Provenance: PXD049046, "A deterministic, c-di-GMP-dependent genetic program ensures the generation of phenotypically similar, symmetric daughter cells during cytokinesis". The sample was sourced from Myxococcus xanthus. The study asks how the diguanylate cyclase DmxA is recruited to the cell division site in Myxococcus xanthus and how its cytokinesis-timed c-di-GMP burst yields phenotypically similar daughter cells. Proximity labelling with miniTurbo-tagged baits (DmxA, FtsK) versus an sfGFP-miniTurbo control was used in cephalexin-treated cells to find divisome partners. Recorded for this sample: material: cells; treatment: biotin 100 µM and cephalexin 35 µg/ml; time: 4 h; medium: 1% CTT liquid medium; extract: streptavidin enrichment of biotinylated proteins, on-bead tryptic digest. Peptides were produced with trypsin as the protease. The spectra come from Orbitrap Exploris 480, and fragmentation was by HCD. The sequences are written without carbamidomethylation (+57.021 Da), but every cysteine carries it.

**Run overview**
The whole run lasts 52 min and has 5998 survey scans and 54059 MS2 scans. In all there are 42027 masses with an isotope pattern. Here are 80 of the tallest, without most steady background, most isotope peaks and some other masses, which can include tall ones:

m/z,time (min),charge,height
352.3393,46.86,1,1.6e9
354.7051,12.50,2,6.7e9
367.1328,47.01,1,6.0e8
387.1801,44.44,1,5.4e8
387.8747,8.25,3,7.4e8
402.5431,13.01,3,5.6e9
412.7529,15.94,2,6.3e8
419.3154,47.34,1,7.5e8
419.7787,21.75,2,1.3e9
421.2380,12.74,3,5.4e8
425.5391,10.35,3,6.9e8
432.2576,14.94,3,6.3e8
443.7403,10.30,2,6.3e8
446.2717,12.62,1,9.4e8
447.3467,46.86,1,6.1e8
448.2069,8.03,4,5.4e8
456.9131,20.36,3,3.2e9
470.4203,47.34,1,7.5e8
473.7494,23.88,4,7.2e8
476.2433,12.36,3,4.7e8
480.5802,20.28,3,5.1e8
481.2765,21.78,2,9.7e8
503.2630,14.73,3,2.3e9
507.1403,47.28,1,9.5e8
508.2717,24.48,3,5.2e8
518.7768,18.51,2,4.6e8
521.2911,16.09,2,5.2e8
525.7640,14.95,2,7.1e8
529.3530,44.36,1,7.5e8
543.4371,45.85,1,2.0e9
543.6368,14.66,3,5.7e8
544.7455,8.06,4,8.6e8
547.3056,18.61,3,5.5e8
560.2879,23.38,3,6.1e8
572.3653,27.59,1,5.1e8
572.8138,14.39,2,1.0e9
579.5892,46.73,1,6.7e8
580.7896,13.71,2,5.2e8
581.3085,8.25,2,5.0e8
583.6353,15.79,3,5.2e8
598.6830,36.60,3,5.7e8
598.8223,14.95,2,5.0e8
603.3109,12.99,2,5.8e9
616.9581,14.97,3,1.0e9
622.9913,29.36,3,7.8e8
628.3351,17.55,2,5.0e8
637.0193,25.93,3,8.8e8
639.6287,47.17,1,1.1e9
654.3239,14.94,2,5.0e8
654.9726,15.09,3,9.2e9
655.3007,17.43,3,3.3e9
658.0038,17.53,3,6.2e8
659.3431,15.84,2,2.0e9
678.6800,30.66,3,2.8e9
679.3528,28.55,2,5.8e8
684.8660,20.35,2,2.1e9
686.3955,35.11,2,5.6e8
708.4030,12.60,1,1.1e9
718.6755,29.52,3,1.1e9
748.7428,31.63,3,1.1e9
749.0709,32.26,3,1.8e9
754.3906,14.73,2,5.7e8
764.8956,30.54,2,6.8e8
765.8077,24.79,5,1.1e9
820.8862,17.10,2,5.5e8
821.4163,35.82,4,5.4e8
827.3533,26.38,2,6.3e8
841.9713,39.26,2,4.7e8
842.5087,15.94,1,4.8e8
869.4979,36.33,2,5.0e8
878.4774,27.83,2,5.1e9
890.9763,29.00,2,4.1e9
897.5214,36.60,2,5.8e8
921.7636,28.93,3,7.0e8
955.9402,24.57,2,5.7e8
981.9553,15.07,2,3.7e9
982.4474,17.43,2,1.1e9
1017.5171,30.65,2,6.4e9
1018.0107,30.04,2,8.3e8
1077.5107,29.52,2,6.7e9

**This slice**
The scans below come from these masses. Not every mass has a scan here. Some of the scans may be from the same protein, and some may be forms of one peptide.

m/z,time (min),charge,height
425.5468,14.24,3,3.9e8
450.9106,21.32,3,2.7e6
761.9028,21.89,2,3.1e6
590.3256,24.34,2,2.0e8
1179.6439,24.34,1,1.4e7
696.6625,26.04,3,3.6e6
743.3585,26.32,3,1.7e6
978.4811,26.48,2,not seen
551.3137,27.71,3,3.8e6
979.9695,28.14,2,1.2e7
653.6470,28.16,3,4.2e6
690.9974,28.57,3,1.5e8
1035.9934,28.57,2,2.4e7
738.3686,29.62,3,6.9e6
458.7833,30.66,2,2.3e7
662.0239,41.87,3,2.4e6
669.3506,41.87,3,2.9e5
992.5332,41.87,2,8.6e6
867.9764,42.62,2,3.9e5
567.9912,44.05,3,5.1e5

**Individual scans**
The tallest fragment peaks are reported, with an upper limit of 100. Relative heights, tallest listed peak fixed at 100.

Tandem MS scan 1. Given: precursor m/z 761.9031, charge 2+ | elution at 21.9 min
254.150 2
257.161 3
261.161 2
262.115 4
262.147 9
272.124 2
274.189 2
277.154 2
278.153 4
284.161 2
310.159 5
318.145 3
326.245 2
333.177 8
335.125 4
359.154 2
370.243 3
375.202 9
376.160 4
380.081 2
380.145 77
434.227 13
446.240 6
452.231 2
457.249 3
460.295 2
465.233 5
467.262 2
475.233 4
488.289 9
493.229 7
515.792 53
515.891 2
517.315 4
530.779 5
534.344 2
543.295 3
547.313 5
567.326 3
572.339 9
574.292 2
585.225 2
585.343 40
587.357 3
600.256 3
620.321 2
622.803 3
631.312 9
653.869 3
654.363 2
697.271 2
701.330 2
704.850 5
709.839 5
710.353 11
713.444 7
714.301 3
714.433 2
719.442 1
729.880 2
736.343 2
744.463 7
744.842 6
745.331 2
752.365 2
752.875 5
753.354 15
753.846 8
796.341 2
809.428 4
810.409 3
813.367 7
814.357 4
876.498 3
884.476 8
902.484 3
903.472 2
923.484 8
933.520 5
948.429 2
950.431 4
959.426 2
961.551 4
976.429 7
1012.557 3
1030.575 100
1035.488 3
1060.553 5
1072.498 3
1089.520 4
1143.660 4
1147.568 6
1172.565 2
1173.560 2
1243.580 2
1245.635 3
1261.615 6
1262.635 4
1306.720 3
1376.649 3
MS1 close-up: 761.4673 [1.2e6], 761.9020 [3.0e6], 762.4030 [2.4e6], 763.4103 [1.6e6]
Peaks accounted for:
278.153  y2 +MK
488.289  y4 +PL
585.343  y5 +P
713.444  y6 +K
876.498  y7 +Y
933.520  y8 +G
467.262  y8(2+)
1030.575  y9 +P
515.792  y9(2+)
1143.660  y10 +L
572.339  y10(2+)
1306.720  y11 +Y
653.869  y11(2+)
380.145  b3 +SEY
493.229  b4 +L
1245.635  b11
465.233  a4
277.154  internal YL
318.145  internal PGY
446.240  internal PGYK
543.295  internal PGYKP
Top hit: SEYLPGYKPPLMK
Assignment confidence: 0.99
Other contenders: none in contention

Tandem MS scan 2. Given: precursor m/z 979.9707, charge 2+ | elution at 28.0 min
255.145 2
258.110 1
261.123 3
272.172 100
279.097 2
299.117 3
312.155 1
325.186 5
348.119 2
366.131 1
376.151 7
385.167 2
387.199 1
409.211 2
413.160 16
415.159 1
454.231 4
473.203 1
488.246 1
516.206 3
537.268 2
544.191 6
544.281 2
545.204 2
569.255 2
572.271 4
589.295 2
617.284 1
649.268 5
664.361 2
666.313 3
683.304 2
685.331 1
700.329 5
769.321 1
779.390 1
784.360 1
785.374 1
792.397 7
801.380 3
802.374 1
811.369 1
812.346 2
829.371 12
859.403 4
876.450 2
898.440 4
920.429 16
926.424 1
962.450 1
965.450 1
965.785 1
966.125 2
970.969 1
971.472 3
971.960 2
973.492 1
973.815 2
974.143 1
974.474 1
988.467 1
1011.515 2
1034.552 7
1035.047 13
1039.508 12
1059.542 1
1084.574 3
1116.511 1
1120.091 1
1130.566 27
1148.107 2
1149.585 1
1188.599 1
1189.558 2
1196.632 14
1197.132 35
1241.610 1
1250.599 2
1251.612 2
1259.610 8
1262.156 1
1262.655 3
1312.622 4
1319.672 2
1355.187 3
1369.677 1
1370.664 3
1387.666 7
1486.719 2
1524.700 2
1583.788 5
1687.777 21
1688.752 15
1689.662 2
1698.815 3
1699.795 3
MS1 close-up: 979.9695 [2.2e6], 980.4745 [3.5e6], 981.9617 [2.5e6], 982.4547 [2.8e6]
Peaks accounted for:
272.172  y2 +PR
387.199  y3 +D
920.429  y7
1130.566  y9 +PI
1259.610  y10 +E
1387.666  y11 +Q
1583.788  y13 +PV
792.397  y13(2+)
1698.815  y14 +D
898.440  y15(2+) +P
261.123  b2 +YP
376.151  b3 +D
473.203  b4 +P
572.271  b5 +V
700.329  b6 +Q
829.371  b7 +E
926.424  b8 +P
1039.508  b9 +I
1687.777  b14
255.145  y2-NH3
685.331  y11-H2O(2+)
683.304  b6-NH3
811.369  b7-H2O
812.346  b7-NH3
544.281  a5
801.380  a7
1011.515  a9
970.969  precursor-H2O(2+)
258.110  internal QE
312.155  internal DPV
325.186  internal PVQ
409.211  internal PDPV
454.231  internal PVQE
537.268  internal PDPVQ
649.268  internal PCYLD
664.361  internal PVQEPI
666.313  internal PDPVQE
Top hit: YPDPVQEPIPCYLDPR
Assignment confidence: 0.99
Other contenders: none in contention

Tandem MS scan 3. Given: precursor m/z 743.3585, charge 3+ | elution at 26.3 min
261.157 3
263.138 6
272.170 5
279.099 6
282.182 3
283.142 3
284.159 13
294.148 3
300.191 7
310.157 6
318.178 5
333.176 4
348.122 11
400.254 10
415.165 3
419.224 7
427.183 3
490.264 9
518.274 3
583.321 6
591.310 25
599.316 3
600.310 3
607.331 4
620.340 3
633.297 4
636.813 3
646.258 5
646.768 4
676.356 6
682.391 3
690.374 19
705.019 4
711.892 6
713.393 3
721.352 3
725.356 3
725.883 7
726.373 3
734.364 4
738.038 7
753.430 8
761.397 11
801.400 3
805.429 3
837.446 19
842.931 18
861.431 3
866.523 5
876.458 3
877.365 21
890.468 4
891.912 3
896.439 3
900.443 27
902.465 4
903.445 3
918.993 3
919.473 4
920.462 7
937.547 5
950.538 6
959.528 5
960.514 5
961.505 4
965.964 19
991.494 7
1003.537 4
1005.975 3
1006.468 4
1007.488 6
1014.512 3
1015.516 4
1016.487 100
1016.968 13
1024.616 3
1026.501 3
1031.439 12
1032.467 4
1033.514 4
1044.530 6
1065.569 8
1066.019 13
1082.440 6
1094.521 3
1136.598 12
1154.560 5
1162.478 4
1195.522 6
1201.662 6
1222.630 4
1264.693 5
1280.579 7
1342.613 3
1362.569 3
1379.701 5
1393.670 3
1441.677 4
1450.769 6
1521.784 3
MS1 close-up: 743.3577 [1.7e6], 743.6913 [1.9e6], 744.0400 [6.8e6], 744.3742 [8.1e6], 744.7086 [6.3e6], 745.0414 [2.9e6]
Peaks accounted for:
333.176  y3 +N(deam)AK
583.321  y5 +HI
682.391  y6 +V
753.430  y7 +A
866.523  y8 +L
937.547  y9 +A
599.316  y11(2+) +ME
676.356  y13(2+) +PG
518.274  b4
633.297  b5 +D
877.365  b7 +ED
1031.439  b9 +PG
1162.478  b10 +M
646.258  b11(2+) +E
1362.569  b12 +A
891.912  b16(2+)
1005.975  b18(2+) +IN(deam)
725.356  y14-NH3(2+)
896.439  y17-H2O(2+)
1032.467  b19-H2O(2+)
1006.468  b18(2+) isotope
Top hit: RDFVDEDPGMEALAVHIN(deam)AK
Assignment confidence: 0.95
Other contenders: none in contention

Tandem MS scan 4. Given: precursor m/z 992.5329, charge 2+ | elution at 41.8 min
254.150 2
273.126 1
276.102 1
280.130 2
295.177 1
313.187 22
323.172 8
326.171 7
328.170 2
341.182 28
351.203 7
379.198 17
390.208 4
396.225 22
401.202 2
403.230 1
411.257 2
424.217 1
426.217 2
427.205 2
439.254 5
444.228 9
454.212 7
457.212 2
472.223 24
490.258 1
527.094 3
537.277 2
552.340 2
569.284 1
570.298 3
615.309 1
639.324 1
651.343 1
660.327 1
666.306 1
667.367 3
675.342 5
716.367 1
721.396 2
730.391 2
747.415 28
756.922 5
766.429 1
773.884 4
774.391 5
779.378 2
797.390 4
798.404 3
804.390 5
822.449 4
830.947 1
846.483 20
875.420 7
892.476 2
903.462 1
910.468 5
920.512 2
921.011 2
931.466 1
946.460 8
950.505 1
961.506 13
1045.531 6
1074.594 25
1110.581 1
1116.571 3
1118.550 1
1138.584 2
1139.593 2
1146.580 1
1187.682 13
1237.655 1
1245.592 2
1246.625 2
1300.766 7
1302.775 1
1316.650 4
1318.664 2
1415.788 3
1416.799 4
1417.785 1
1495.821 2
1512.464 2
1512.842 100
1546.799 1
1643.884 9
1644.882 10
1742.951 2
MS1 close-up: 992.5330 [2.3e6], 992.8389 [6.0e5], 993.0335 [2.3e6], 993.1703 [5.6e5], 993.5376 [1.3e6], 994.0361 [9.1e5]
Peaks accounted for:
390.208  y3 +SQR
537.277  y4 +F
747.415  y6 +PL
846.483  y7 +V
961.506  y8 +D
1074.594  y9 +I
1187.682  y10 +I
1300.766  y11 +L
1415.788  y12 +D
1512.842  y13 +P
756.922  y13(2+)
1643.884  y14 +M
822.449  y14(2+)
1742.951  y15 +V
920.512  y16(2+) +P
341.182  b4
472.223  b5 +M
569.284  b6 +P
797.390  b8 +DL
910.468  b9 +I
1138.584  b11 +ID
1237.655  b12 +V
730.391  y6-NH3
1495.821  y13-NH3
323.172  b4-H2O
454.212  b5-H2O
779.378  b8-H2O
313.187  a4
444.228  a5
1110.581  a11
254.150  internal GPV
326.171  internal PDL
328.170  internal PVM
439.254  internal PDLI
457.212  internal MPDL
552.340  internal PDLII
667.367  internal PDLIID
921.011  y16(2+) isotope
1139.593  b11 isotope
1416.799  y12 isotope
1644.882  y14 isotope
Top hit: SGPVMPDLIIDVPLFSQR
Assignment confidence: 0.99
Other contenders: none in contention

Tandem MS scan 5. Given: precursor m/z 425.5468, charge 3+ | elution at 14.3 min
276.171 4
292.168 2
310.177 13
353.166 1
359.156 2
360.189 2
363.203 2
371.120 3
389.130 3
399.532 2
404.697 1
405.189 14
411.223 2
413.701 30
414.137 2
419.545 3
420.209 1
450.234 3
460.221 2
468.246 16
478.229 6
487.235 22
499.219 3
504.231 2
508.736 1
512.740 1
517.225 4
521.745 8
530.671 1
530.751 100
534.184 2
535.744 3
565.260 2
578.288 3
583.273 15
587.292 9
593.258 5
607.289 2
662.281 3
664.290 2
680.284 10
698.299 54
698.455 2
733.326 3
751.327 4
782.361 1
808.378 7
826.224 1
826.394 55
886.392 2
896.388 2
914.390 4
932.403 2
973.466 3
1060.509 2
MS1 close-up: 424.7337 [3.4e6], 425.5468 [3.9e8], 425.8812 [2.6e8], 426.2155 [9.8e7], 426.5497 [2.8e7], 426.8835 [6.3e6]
Peaks accounted for: -
Top hit: none found

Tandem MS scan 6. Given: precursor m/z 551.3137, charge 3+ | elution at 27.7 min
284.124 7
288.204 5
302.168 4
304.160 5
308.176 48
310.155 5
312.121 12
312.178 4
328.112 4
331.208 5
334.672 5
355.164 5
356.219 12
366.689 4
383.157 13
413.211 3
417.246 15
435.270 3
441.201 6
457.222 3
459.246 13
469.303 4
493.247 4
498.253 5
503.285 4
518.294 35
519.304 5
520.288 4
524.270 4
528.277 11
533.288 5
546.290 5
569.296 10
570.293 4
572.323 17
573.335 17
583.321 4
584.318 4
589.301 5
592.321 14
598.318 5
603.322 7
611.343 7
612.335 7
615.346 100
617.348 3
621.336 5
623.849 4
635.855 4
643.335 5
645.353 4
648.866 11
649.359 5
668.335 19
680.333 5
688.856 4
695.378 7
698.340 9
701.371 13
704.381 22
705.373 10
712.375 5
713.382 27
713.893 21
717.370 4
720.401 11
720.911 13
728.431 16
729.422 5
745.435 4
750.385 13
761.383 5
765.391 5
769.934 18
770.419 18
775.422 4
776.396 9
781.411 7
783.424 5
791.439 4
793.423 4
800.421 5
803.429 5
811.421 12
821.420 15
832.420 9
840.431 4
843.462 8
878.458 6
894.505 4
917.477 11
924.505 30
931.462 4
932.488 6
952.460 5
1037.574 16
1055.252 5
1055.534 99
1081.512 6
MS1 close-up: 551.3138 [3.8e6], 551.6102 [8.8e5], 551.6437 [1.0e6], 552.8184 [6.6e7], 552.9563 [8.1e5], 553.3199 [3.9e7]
Peaks accounted for:
304.160  y2 +ER
417.246  y3 +L
518.294  y4 +T
615.346  y5 +P
308.176  y5(2+)
728.431  y6 +L
843.462  y7 +D
1055.534  y9 +PD
528.277  y9(2+)
592.321  y10(2+) +K
648.866  y11(2+) +L
713.382  y12(2+) +E
769.934  y13(2+) +L
356.219  b3 +LLE
469.303  b4 +L
924.505  b8
1037.574  b9 +L
519.304  b9(2+)
598.318  y5-NH3
583.321  y10-H2O(2+)
704.381  y12-H2O(2+)
328.112  internal PDD
441.201  internal PDDL
Top hit: LLELKPDDLPTLER
Assignment confidence: 0.99
Other contenders: none in contention
Likely interfering peptide: RTVYTEAMEIFHR (3+), giving y2 312.178, y3 459.246, b4 520.288, b5 621.336, y5 701.371, b7 821.420, y6 832.420, b8 952.460

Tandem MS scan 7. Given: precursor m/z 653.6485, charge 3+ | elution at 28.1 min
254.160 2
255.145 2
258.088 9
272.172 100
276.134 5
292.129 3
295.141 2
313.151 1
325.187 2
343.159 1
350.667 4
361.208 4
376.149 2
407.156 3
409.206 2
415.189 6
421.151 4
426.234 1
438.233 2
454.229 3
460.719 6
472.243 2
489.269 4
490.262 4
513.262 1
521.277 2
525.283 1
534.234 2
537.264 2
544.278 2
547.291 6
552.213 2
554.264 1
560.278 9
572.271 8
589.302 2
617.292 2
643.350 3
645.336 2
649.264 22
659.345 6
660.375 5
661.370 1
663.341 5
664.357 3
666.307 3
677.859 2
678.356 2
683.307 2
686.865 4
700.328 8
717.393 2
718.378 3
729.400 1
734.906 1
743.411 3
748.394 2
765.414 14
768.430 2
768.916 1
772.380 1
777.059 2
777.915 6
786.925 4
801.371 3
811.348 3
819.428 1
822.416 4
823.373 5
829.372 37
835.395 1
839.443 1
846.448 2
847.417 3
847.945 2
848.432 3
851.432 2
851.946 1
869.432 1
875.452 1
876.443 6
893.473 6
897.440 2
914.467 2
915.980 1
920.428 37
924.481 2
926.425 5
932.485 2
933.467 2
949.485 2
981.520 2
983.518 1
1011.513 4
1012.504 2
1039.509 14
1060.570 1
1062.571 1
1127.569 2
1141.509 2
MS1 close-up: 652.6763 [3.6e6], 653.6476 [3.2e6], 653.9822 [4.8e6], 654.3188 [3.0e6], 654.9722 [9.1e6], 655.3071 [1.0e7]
The same neutral mass as scan 2, in a different charge state and at about the same time. The peaks in common include scan 2's b3, b5, b6, b7, b8, b9, y2 and y7.
Peaks accounted for:
272.172  y2 +PR
663.341  y5 +YLD
823.373  y6 +C
920.428  y7 +P
460.719  y7(2+)
376.149  b3 +YPD
572.271  b5 +PV
700.328  b6 +Q
829.372  b7 +E
926.425  b8 +P
1039.509  b9 +I
254.160  y2-H2O
255.145  y2-NH3
645.336  y5-H2O
554.264  b5-H2O
683.307  b6-NH3
544.278  a5
801.371  a7
1011.513  a9
325.187  internal PVQ
409.206  internal PDPV
421.151  internal PCY
454.229  internal PVQE
534.234  internal IPCY
537.264  internal PDPVQ
552.213  internal CYLD
649.264  internal PCYLD
666.307  internal PDPVQE
Top hit: YPDPVQEPIPCYLDPR
Assignment confidence: 0.98
Other contenders: none in contention
Likely interfering peptide: KM(ox)SALLGNTKPGASLSFQLYQDVK (4+), giving y3 361.208, y4 489.269, b5 547.291, b6 660.375, b7 717.393, y6 765.414, y7 893.473, b9 932.485, y9 1127.569

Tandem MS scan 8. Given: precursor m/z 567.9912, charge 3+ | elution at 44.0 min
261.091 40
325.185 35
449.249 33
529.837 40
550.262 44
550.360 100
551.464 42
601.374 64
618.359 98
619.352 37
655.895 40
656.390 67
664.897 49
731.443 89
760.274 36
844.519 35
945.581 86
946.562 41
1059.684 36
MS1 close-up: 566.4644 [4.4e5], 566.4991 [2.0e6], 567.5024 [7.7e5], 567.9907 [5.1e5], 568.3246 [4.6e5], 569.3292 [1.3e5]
Peaks accounted for:
618.359  y5
731.443  y6 +L
844.519  y7 +L
945.581  y8 +T
529.837  y9(2+) +L
664.897  y12(2+) +QAA
261.091  b2 +EM
655.895  y12-H2O(2+)
656.390  y12-NH3(2+)
Top hit: EMLQAALTLLSDLKR
Assignment confidence: 0.99
Other contenders: none in contention

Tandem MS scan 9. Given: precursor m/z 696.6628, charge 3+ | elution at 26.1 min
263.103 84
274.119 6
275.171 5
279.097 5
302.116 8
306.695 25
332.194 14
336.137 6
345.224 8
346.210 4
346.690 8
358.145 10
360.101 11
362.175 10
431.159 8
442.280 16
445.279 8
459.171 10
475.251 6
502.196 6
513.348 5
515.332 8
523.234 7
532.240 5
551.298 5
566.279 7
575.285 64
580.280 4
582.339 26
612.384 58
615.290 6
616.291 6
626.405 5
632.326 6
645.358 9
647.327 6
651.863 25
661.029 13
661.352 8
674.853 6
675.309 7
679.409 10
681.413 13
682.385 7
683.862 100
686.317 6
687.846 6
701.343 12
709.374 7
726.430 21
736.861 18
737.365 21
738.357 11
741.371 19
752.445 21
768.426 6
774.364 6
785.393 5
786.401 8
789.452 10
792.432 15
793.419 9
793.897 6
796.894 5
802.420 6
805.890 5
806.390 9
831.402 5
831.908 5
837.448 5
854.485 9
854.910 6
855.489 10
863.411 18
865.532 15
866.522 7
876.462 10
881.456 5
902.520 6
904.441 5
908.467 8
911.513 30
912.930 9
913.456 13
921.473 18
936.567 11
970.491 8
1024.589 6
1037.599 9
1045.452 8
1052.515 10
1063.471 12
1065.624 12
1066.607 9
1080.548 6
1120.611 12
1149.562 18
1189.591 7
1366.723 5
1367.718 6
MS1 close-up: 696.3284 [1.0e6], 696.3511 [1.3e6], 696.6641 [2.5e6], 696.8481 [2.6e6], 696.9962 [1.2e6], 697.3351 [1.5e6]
Peaks accounted for:
332.194  y3 +NAK
445.279  y4 +I
582.339  y5 +H
681.413  y6 +V
752.445  y7 +A
865.532  y8 +L
936.567  y9 +A
1065.624  y10 +E
1366.723  y13 +PGM(ox)
683.862  y13(2+)
741.371  y14(2+) +D
805.890  y15(2+) +E
863.411  y16(2+) +D
263.103  b2 +DF
362.175  b3 +V
651.863  y13-CH4SO(2+)
674.853  y13-H2O(2+)
709.374  y14-CH4SO(2+)
796.894  y15-H2O(2+)
854.910  y16-NH3(2+)
904.441  y17-NH3(2+)
302.116  internal PGM(ox)
431.159  internal PGM(ox)E
459.171  internal VDED
502.196  internal PGM(ox)EA
806.390  y15(2+) isotope
1367.718  y13 isotope
Top hit: DFVDEDPGM(ox)EALAVHINAK as its M+1 isotope
Assignment confidence: 0.75
Other contenders: DFVDEDP(ox)GMEALAVHINAK as its M+1 isotope - 0.25
The site of the modification is ambiguous.

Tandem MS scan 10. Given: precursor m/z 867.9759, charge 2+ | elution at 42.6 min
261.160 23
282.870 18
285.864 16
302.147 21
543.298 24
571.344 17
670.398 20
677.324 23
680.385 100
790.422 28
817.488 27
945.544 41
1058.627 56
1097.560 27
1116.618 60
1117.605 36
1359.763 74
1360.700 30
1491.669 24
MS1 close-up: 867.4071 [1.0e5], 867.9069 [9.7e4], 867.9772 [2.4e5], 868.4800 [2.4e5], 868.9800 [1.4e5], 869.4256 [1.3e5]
Peaks accounted for:
571.344  y5
817.488  y7 +FV
945.544  y8 +Q
1058.627  y9 +L
1359.763  y12 +PGF
680.385  y12(2+)
261.160  b2 +LF
677.324  b6
790.422  b7 +L
543.298  internal PGFLQ
Top hit: LFDPGFLQFVVLDPK
Assignment confidence: 0.90
Other contenders: none in contention

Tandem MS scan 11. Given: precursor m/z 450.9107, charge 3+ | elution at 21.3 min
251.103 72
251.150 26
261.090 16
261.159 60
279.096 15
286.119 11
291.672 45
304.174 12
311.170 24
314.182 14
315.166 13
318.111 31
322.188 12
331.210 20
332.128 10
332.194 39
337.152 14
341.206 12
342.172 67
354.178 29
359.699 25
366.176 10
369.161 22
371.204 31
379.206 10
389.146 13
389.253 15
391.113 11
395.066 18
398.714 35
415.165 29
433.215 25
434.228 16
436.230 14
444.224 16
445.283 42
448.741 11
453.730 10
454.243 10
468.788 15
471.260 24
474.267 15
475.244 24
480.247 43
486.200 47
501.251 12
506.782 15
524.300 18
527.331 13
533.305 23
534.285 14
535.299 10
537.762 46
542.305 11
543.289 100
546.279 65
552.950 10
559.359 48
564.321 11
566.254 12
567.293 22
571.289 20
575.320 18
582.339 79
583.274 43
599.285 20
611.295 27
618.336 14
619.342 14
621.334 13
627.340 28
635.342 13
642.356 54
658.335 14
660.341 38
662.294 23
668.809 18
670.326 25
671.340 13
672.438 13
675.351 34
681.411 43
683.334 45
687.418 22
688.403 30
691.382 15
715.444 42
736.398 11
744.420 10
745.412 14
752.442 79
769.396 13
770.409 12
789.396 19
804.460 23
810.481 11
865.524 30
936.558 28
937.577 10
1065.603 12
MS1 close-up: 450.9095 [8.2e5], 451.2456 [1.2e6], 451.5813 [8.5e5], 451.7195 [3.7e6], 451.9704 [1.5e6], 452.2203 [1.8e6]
Peaks accounted for:
332.194  y3 +NAK
445.283  y4 +I
582.339  y5 +H
291.672  y5(2+)
681.411  y6 +V
341.206  y6(2+)
752.442  y7 +A
865.524  y8 +L
936.558  y9 +A
468.788  y9(2+)
1065.603  y10 +E
533.305  y10(2+)
627.340  y12(2+) +GM
286.119  b3 +PGM
415.165  b4 +E
486.200  b5 +A
599.285  b6 +L
670.326  b7 +A
769.396  b8 +V
453.730  b9(2+) +H
567.293  b11(2+) +IN
314.182  y3-H2O
315.166  y3-NH3
524.300  y10-H2O(2+)
618.336  y12-H2O(2+)
571.289  a6
318.111  internal GME
332.128  internal MEA
436.230  internal HINA
Top hit: PGMEALAVHINAK
Assignment confidence: 0.99
Other contenders: none in contention

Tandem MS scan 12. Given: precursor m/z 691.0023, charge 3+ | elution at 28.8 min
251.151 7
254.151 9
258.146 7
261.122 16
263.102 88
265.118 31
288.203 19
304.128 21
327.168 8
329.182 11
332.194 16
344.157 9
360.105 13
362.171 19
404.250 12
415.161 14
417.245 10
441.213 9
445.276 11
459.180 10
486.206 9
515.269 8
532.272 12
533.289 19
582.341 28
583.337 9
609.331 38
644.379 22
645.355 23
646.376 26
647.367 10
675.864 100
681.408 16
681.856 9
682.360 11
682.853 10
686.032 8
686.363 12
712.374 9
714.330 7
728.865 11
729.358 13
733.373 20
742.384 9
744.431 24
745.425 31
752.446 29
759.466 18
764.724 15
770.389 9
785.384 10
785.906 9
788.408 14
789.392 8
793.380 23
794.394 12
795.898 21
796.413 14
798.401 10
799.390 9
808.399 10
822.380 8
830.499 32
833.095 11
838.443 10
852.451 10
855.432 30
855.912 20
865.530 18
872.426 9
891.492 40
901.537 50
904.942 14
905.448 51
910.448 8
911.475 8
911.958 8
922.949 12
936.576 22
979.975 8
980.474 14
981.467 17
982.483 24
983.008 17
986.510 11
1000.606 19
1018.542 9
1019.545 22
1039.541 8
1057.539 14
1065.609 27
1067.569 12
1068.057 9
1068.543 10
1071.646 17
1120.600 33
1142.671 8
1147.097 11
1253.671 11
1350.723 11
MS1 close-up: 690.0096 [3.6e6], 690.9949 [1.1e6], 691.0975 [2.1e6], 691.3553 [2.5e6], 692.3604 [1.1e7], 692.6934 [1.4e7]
Against scan 11, the neutral mass is about 720.27 Da heavier. The peaks in common include that scan's y3, y4, y5, y6, y7, y8, y9 and y10.
Peaks accounted for:
332.194  y3 +NAK
445.276  y4 +I
582.341  y5 +H
681.408  y6 +V
752.446  y7 +A
865.530  y8 +L
936.576  y9 +A
1065.609  y10 +E
1253.671  y12 +GM
1350.723  y13 +P
675.864  y13(2+)
733.373  y14(2+) +D
904.942  y17(2+) +VDE
263.102  b2 +DF
362.171  b3 +V
789.392  y15-NH3(2+)
344.157  b3-H2O
459.180  b4-H2O
360.105  internal DED
486.206  internal PGMEA
Top hit: DFVDEDPGMEALAVHINAK
Assignment confidence: 0.90
Other contenders: none in contention
Likely interfering peptide: YPTQFVIDELR (2+), giving b2 261.122, y2 288.203, y3 417.245, y4 532.272, y5 645.355, y6 744.431, y7 891.492, y9 1120.600

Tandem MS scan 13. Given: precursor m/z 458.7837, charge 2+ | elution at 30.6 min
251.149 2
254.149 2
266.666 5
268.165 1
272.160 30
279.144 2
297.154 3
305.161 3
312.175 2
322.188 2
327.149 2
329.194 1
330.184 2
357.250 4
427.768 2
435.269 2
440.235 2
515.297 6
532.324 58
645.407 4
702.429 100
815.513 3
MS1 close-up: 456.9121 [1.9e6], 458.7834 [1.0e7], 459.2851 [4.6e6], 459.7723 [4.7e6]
Peaks accounted for:
322.188  y2 +FR
435.269  y3 +L
532.324  y4 +P
266.666  y4(2+)
645.407  y5 +L
702.429  y6 +G
815.513  y7 +L
272.160  b3 +TLG
305.161  y2-NH3
515.297  y4-NH3
254.149  b3-H2O
268.165  internal GLP
Top hit: TLGLPLFR
Assignment confidence: 0.99
Other contenders: none in contention

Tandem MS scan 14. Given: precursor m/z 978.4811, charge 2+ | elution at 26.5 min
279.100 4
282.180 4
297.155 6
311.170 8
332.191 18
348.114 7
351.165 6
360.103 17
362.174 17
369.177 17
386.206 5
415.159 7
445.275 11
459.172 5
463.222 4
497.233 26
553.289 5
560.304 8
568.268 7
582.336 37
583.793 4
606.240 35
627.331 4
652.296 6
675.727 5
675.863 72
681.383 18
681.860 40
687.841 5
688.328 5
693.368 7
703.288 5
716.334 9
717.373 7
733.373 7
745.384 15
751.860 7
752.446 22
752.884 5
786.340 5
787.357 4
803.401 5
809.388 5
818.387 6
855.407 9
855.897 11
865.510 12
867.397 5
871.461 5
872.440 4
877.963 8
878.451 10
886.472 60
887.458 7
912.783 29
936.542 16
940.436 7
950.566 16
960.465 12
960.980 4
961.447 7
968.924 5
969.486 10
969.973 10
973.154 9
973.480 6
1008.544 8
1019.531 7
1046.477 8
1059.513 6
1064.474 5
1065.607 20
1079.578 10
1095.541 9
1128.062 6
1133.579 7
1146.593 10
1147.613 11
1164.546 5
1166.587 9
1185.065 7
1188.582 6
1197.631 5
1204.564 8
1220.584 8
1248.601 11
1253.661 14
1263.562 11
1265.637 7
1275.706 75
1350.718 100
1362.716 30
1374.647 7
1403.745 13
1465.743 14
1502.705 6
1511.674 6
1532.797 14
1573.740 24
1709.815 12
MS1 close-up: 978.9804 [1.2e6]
Against scan 12, this peptide measures about 115.04 Da lighter. The peaks in common include scan 12's y5, y7, y8, y10, y12, y13, y13(2+) and y14(2+).
Peaks accounted for:
332.191  y3 +NAK
445.275  y4 +I
582.336  y5 +H
752.446  y7 +AV
865.510  y8 +L
1065.607  y10 +EA
1253.661  y12 +GM
627.331  y12(2+)
1350.718  y13 +P
675.863  y13(2+)
1465.743  y14 +D
733.373  y14(2+)
1709.815  y16 +DE
855.407  y16(2+)
362.174  b3 +FVD
606.240  b5 +ED
703.288  b6 +P
1511.674  b14
969.486  precursor-H2O(2+)
969.973  precursor-NH3(2+)
360.103  internal DED
459.172  internal VDED
Top hit: FVDEDPGMEALAVHINAK
Assignment confidence: 0.99
Other contenders: none in contention

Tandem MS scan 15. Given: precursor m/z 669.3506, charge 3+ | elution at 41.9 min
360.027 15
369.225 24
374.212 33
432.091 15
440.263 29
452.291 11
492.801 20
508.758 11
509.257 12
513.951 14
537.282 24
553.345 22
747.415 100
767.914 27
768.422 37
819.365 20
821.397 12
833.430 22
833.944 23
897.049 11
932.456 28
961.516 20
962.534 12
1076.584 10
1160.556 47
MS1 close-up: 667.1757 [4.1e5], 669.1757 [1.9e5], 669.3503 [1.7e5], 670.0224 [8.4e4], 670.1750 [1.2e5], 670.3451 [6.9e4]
Peaks accounted for:
537.282  y4
747.415  y6 +PL
374.212  y6(2+)
961.516  y8 +DV
767.914  y13(2+)
833.430  y14(2+) +M
819.365  b8
932.456  b9 +I
1160.556  b11 +ID
768.422  y13(2+) isotope
Top hit: SGPVMPDLIIDVPLFSQR with a sodium ion in place of a proton (+21.982 Da) (unlocalised)
Assignment confidence: 0.40
Other contenders: none in contention

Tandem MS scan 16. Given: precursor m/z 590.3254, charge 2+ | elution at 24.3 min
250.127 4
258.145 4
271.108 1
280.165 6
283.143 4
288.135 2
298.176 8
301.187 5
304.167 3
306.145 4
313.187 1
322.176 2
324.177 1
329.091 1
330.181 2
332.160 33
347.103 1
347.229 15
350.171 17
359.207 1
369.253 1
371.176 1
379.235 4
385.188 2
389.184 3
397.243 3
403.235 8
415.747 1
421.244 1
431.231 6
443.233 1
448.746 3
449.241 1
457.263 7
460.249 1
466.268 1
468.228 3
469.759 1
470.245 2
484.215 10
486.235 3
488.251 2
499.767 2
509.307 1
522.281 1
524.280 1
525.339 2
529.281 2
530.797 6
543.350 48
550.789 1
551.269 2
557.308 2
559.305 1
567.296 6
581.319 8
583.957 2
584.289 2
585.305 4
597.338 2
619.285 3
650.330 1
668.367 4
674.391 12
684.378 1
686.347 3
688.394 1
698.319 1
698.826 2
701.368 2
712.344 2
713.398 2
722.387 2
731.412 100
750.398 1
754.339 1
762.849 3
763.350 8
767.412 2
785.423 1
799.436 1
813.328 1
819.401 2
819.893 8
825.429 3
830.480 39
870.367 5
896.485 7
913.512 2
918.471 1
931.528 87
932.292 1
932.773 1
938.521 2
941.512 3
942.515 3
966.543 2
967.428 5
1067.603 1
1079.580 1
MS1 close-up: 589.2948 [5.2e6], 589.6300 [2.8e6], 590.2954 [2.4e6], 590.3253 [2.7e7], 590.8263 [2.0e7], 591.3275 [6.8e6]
Peaks accounted for:
347.229  y3 +TVK
543.350  y5 +PV
674.391  y6 +M
731.412  y7 +G
830.480  y8 +V
415.747  y8(2+)
931.528  y9 +T
466.268  y9(2+)
350.171  b3 +TFT
449.241  b4 +V
525.339  y5-H2O
713.398  y7-H2O
913.512  y9-H2O
457.263  y9-H2O(2+)
530.797  y10-H2O(2+)
332.160  b3-H2O
431.231  b4-H2O
488.251  b5-H2O
619.285  b6-H2O
322.176  a3
421.244  a4
581.319  precursor-H2O(2+)
258.145  internal TVG
280.165  internal PVT-H2O
288.135  internal VGM
298.176  internal PVT
385.188  internal VGMP
389.184  internal TVGM
397.243  internal PVTV
Top hit: TFTVGMPVTVK
Assignment confidence: 0.99
Other contenders: none in contention

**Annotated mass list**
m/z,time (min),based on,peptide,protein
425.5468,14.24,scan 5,unknown,-
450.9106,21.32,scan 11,PGMEALAVHINAK,exoribonuclease II (Q1DGB6)
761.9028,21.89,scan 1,SEYLPGYKPPLMK,Immunity MXAN-0049 protein domain-containing protein (Q1DAJ6)
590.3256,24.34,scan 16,TFTVGMPVTVK,exoribonuclease II (Q1DGB6)
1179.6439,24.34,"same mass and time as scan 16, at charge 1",TFTVGMPVTVK,exoribonuclease II (Q1DGB6)
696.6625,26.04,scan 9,DFVDEDPGM(ox)EALAVHINAK as its M+1 isotope (site uncertain),exoribonuclease II (Q1DGB6)
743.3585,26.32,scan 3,RDFVDEDPGMEALAVHIN(deam)AK,exoribonuclease II (Q1DGB6)
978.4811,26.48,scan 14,FVDEDPGMEALAVHINAK,exoribonuclease II (Q1DGB6)
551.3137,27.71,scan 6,LLELKPDDLPTLER,agmK
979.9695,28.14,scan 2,YPDPVQEPIPCYLDPR,Immunity MXAN-0049 protein domain-containing protein (Q1DAJ6)
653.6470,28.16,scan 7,YPDPVQEPIPCYLDPR,Immunity MXAN-0049 protein domain-containing protein (Q1DAJ6)
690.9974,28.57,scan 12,DFVDEDPGMEALAVHINAK,exoribonuclease II (Q1DGB6)
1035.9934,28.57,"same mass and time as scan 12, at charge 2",DFVDEDPGMEALAVHINAK,exoribonuclease II (Q1DGB6)
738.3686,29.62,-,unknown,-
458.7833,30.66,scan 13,TLGLPLFR,Immunity MXAN-0049 protein domain-containing protein (Q1DAJ6)
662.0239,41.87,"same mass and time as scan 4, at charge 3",SGPVMPDLIIDVPLFSQR,Immunity MXAN-0049 protein domain-containing protein (Q1DAJ6)
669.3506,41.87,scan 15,SGPVMPDLIIDVPLFSQR with a sodium ion in place of a proton (+21.982 Da); the site is not settled (only a guess),"Immunity MXAN-0049 protein domain-containing protein (Q1DAJ6), if the peptide is right"
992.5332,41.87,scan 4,SGPVMPDLIIDVPLFSQR,Immunity MXAN-0049 protein domain-containing protein (Q1DAJ6)
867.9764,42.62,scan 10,LFDPGFLQFVVLDPK,Uncharacterized protein (A0AAE6KTA7)
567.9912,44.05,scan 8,EMLQAALTLLSDLKR,Uncharacterized protein (A0AAE6KTA7)

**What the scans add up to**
- Scans 1, 2, 4, 7 and 13: 4 peptides of Immunity MXAN-0049 protein domain-containing protein (MXAN_2099, Q1DAJ6). These scans cover residues 5-38, 87-99 and 110-117 of its 154 residues. Scan 15 may belong here too.
- Scans 3, 9, 11, 12, 14 and 16: 5 peptides of exoribonuclease II (MXAN_0024, Q1DGB6). These scans cover residues 507-526 and 604-614 of its 631 residues.
- Scans 8 and 10: 2 peptides of Uncharacterized protein (BHS09_20570, A0AAE6KTA7). These scans cover residues 164-178 and 386-400 of its 441 residues.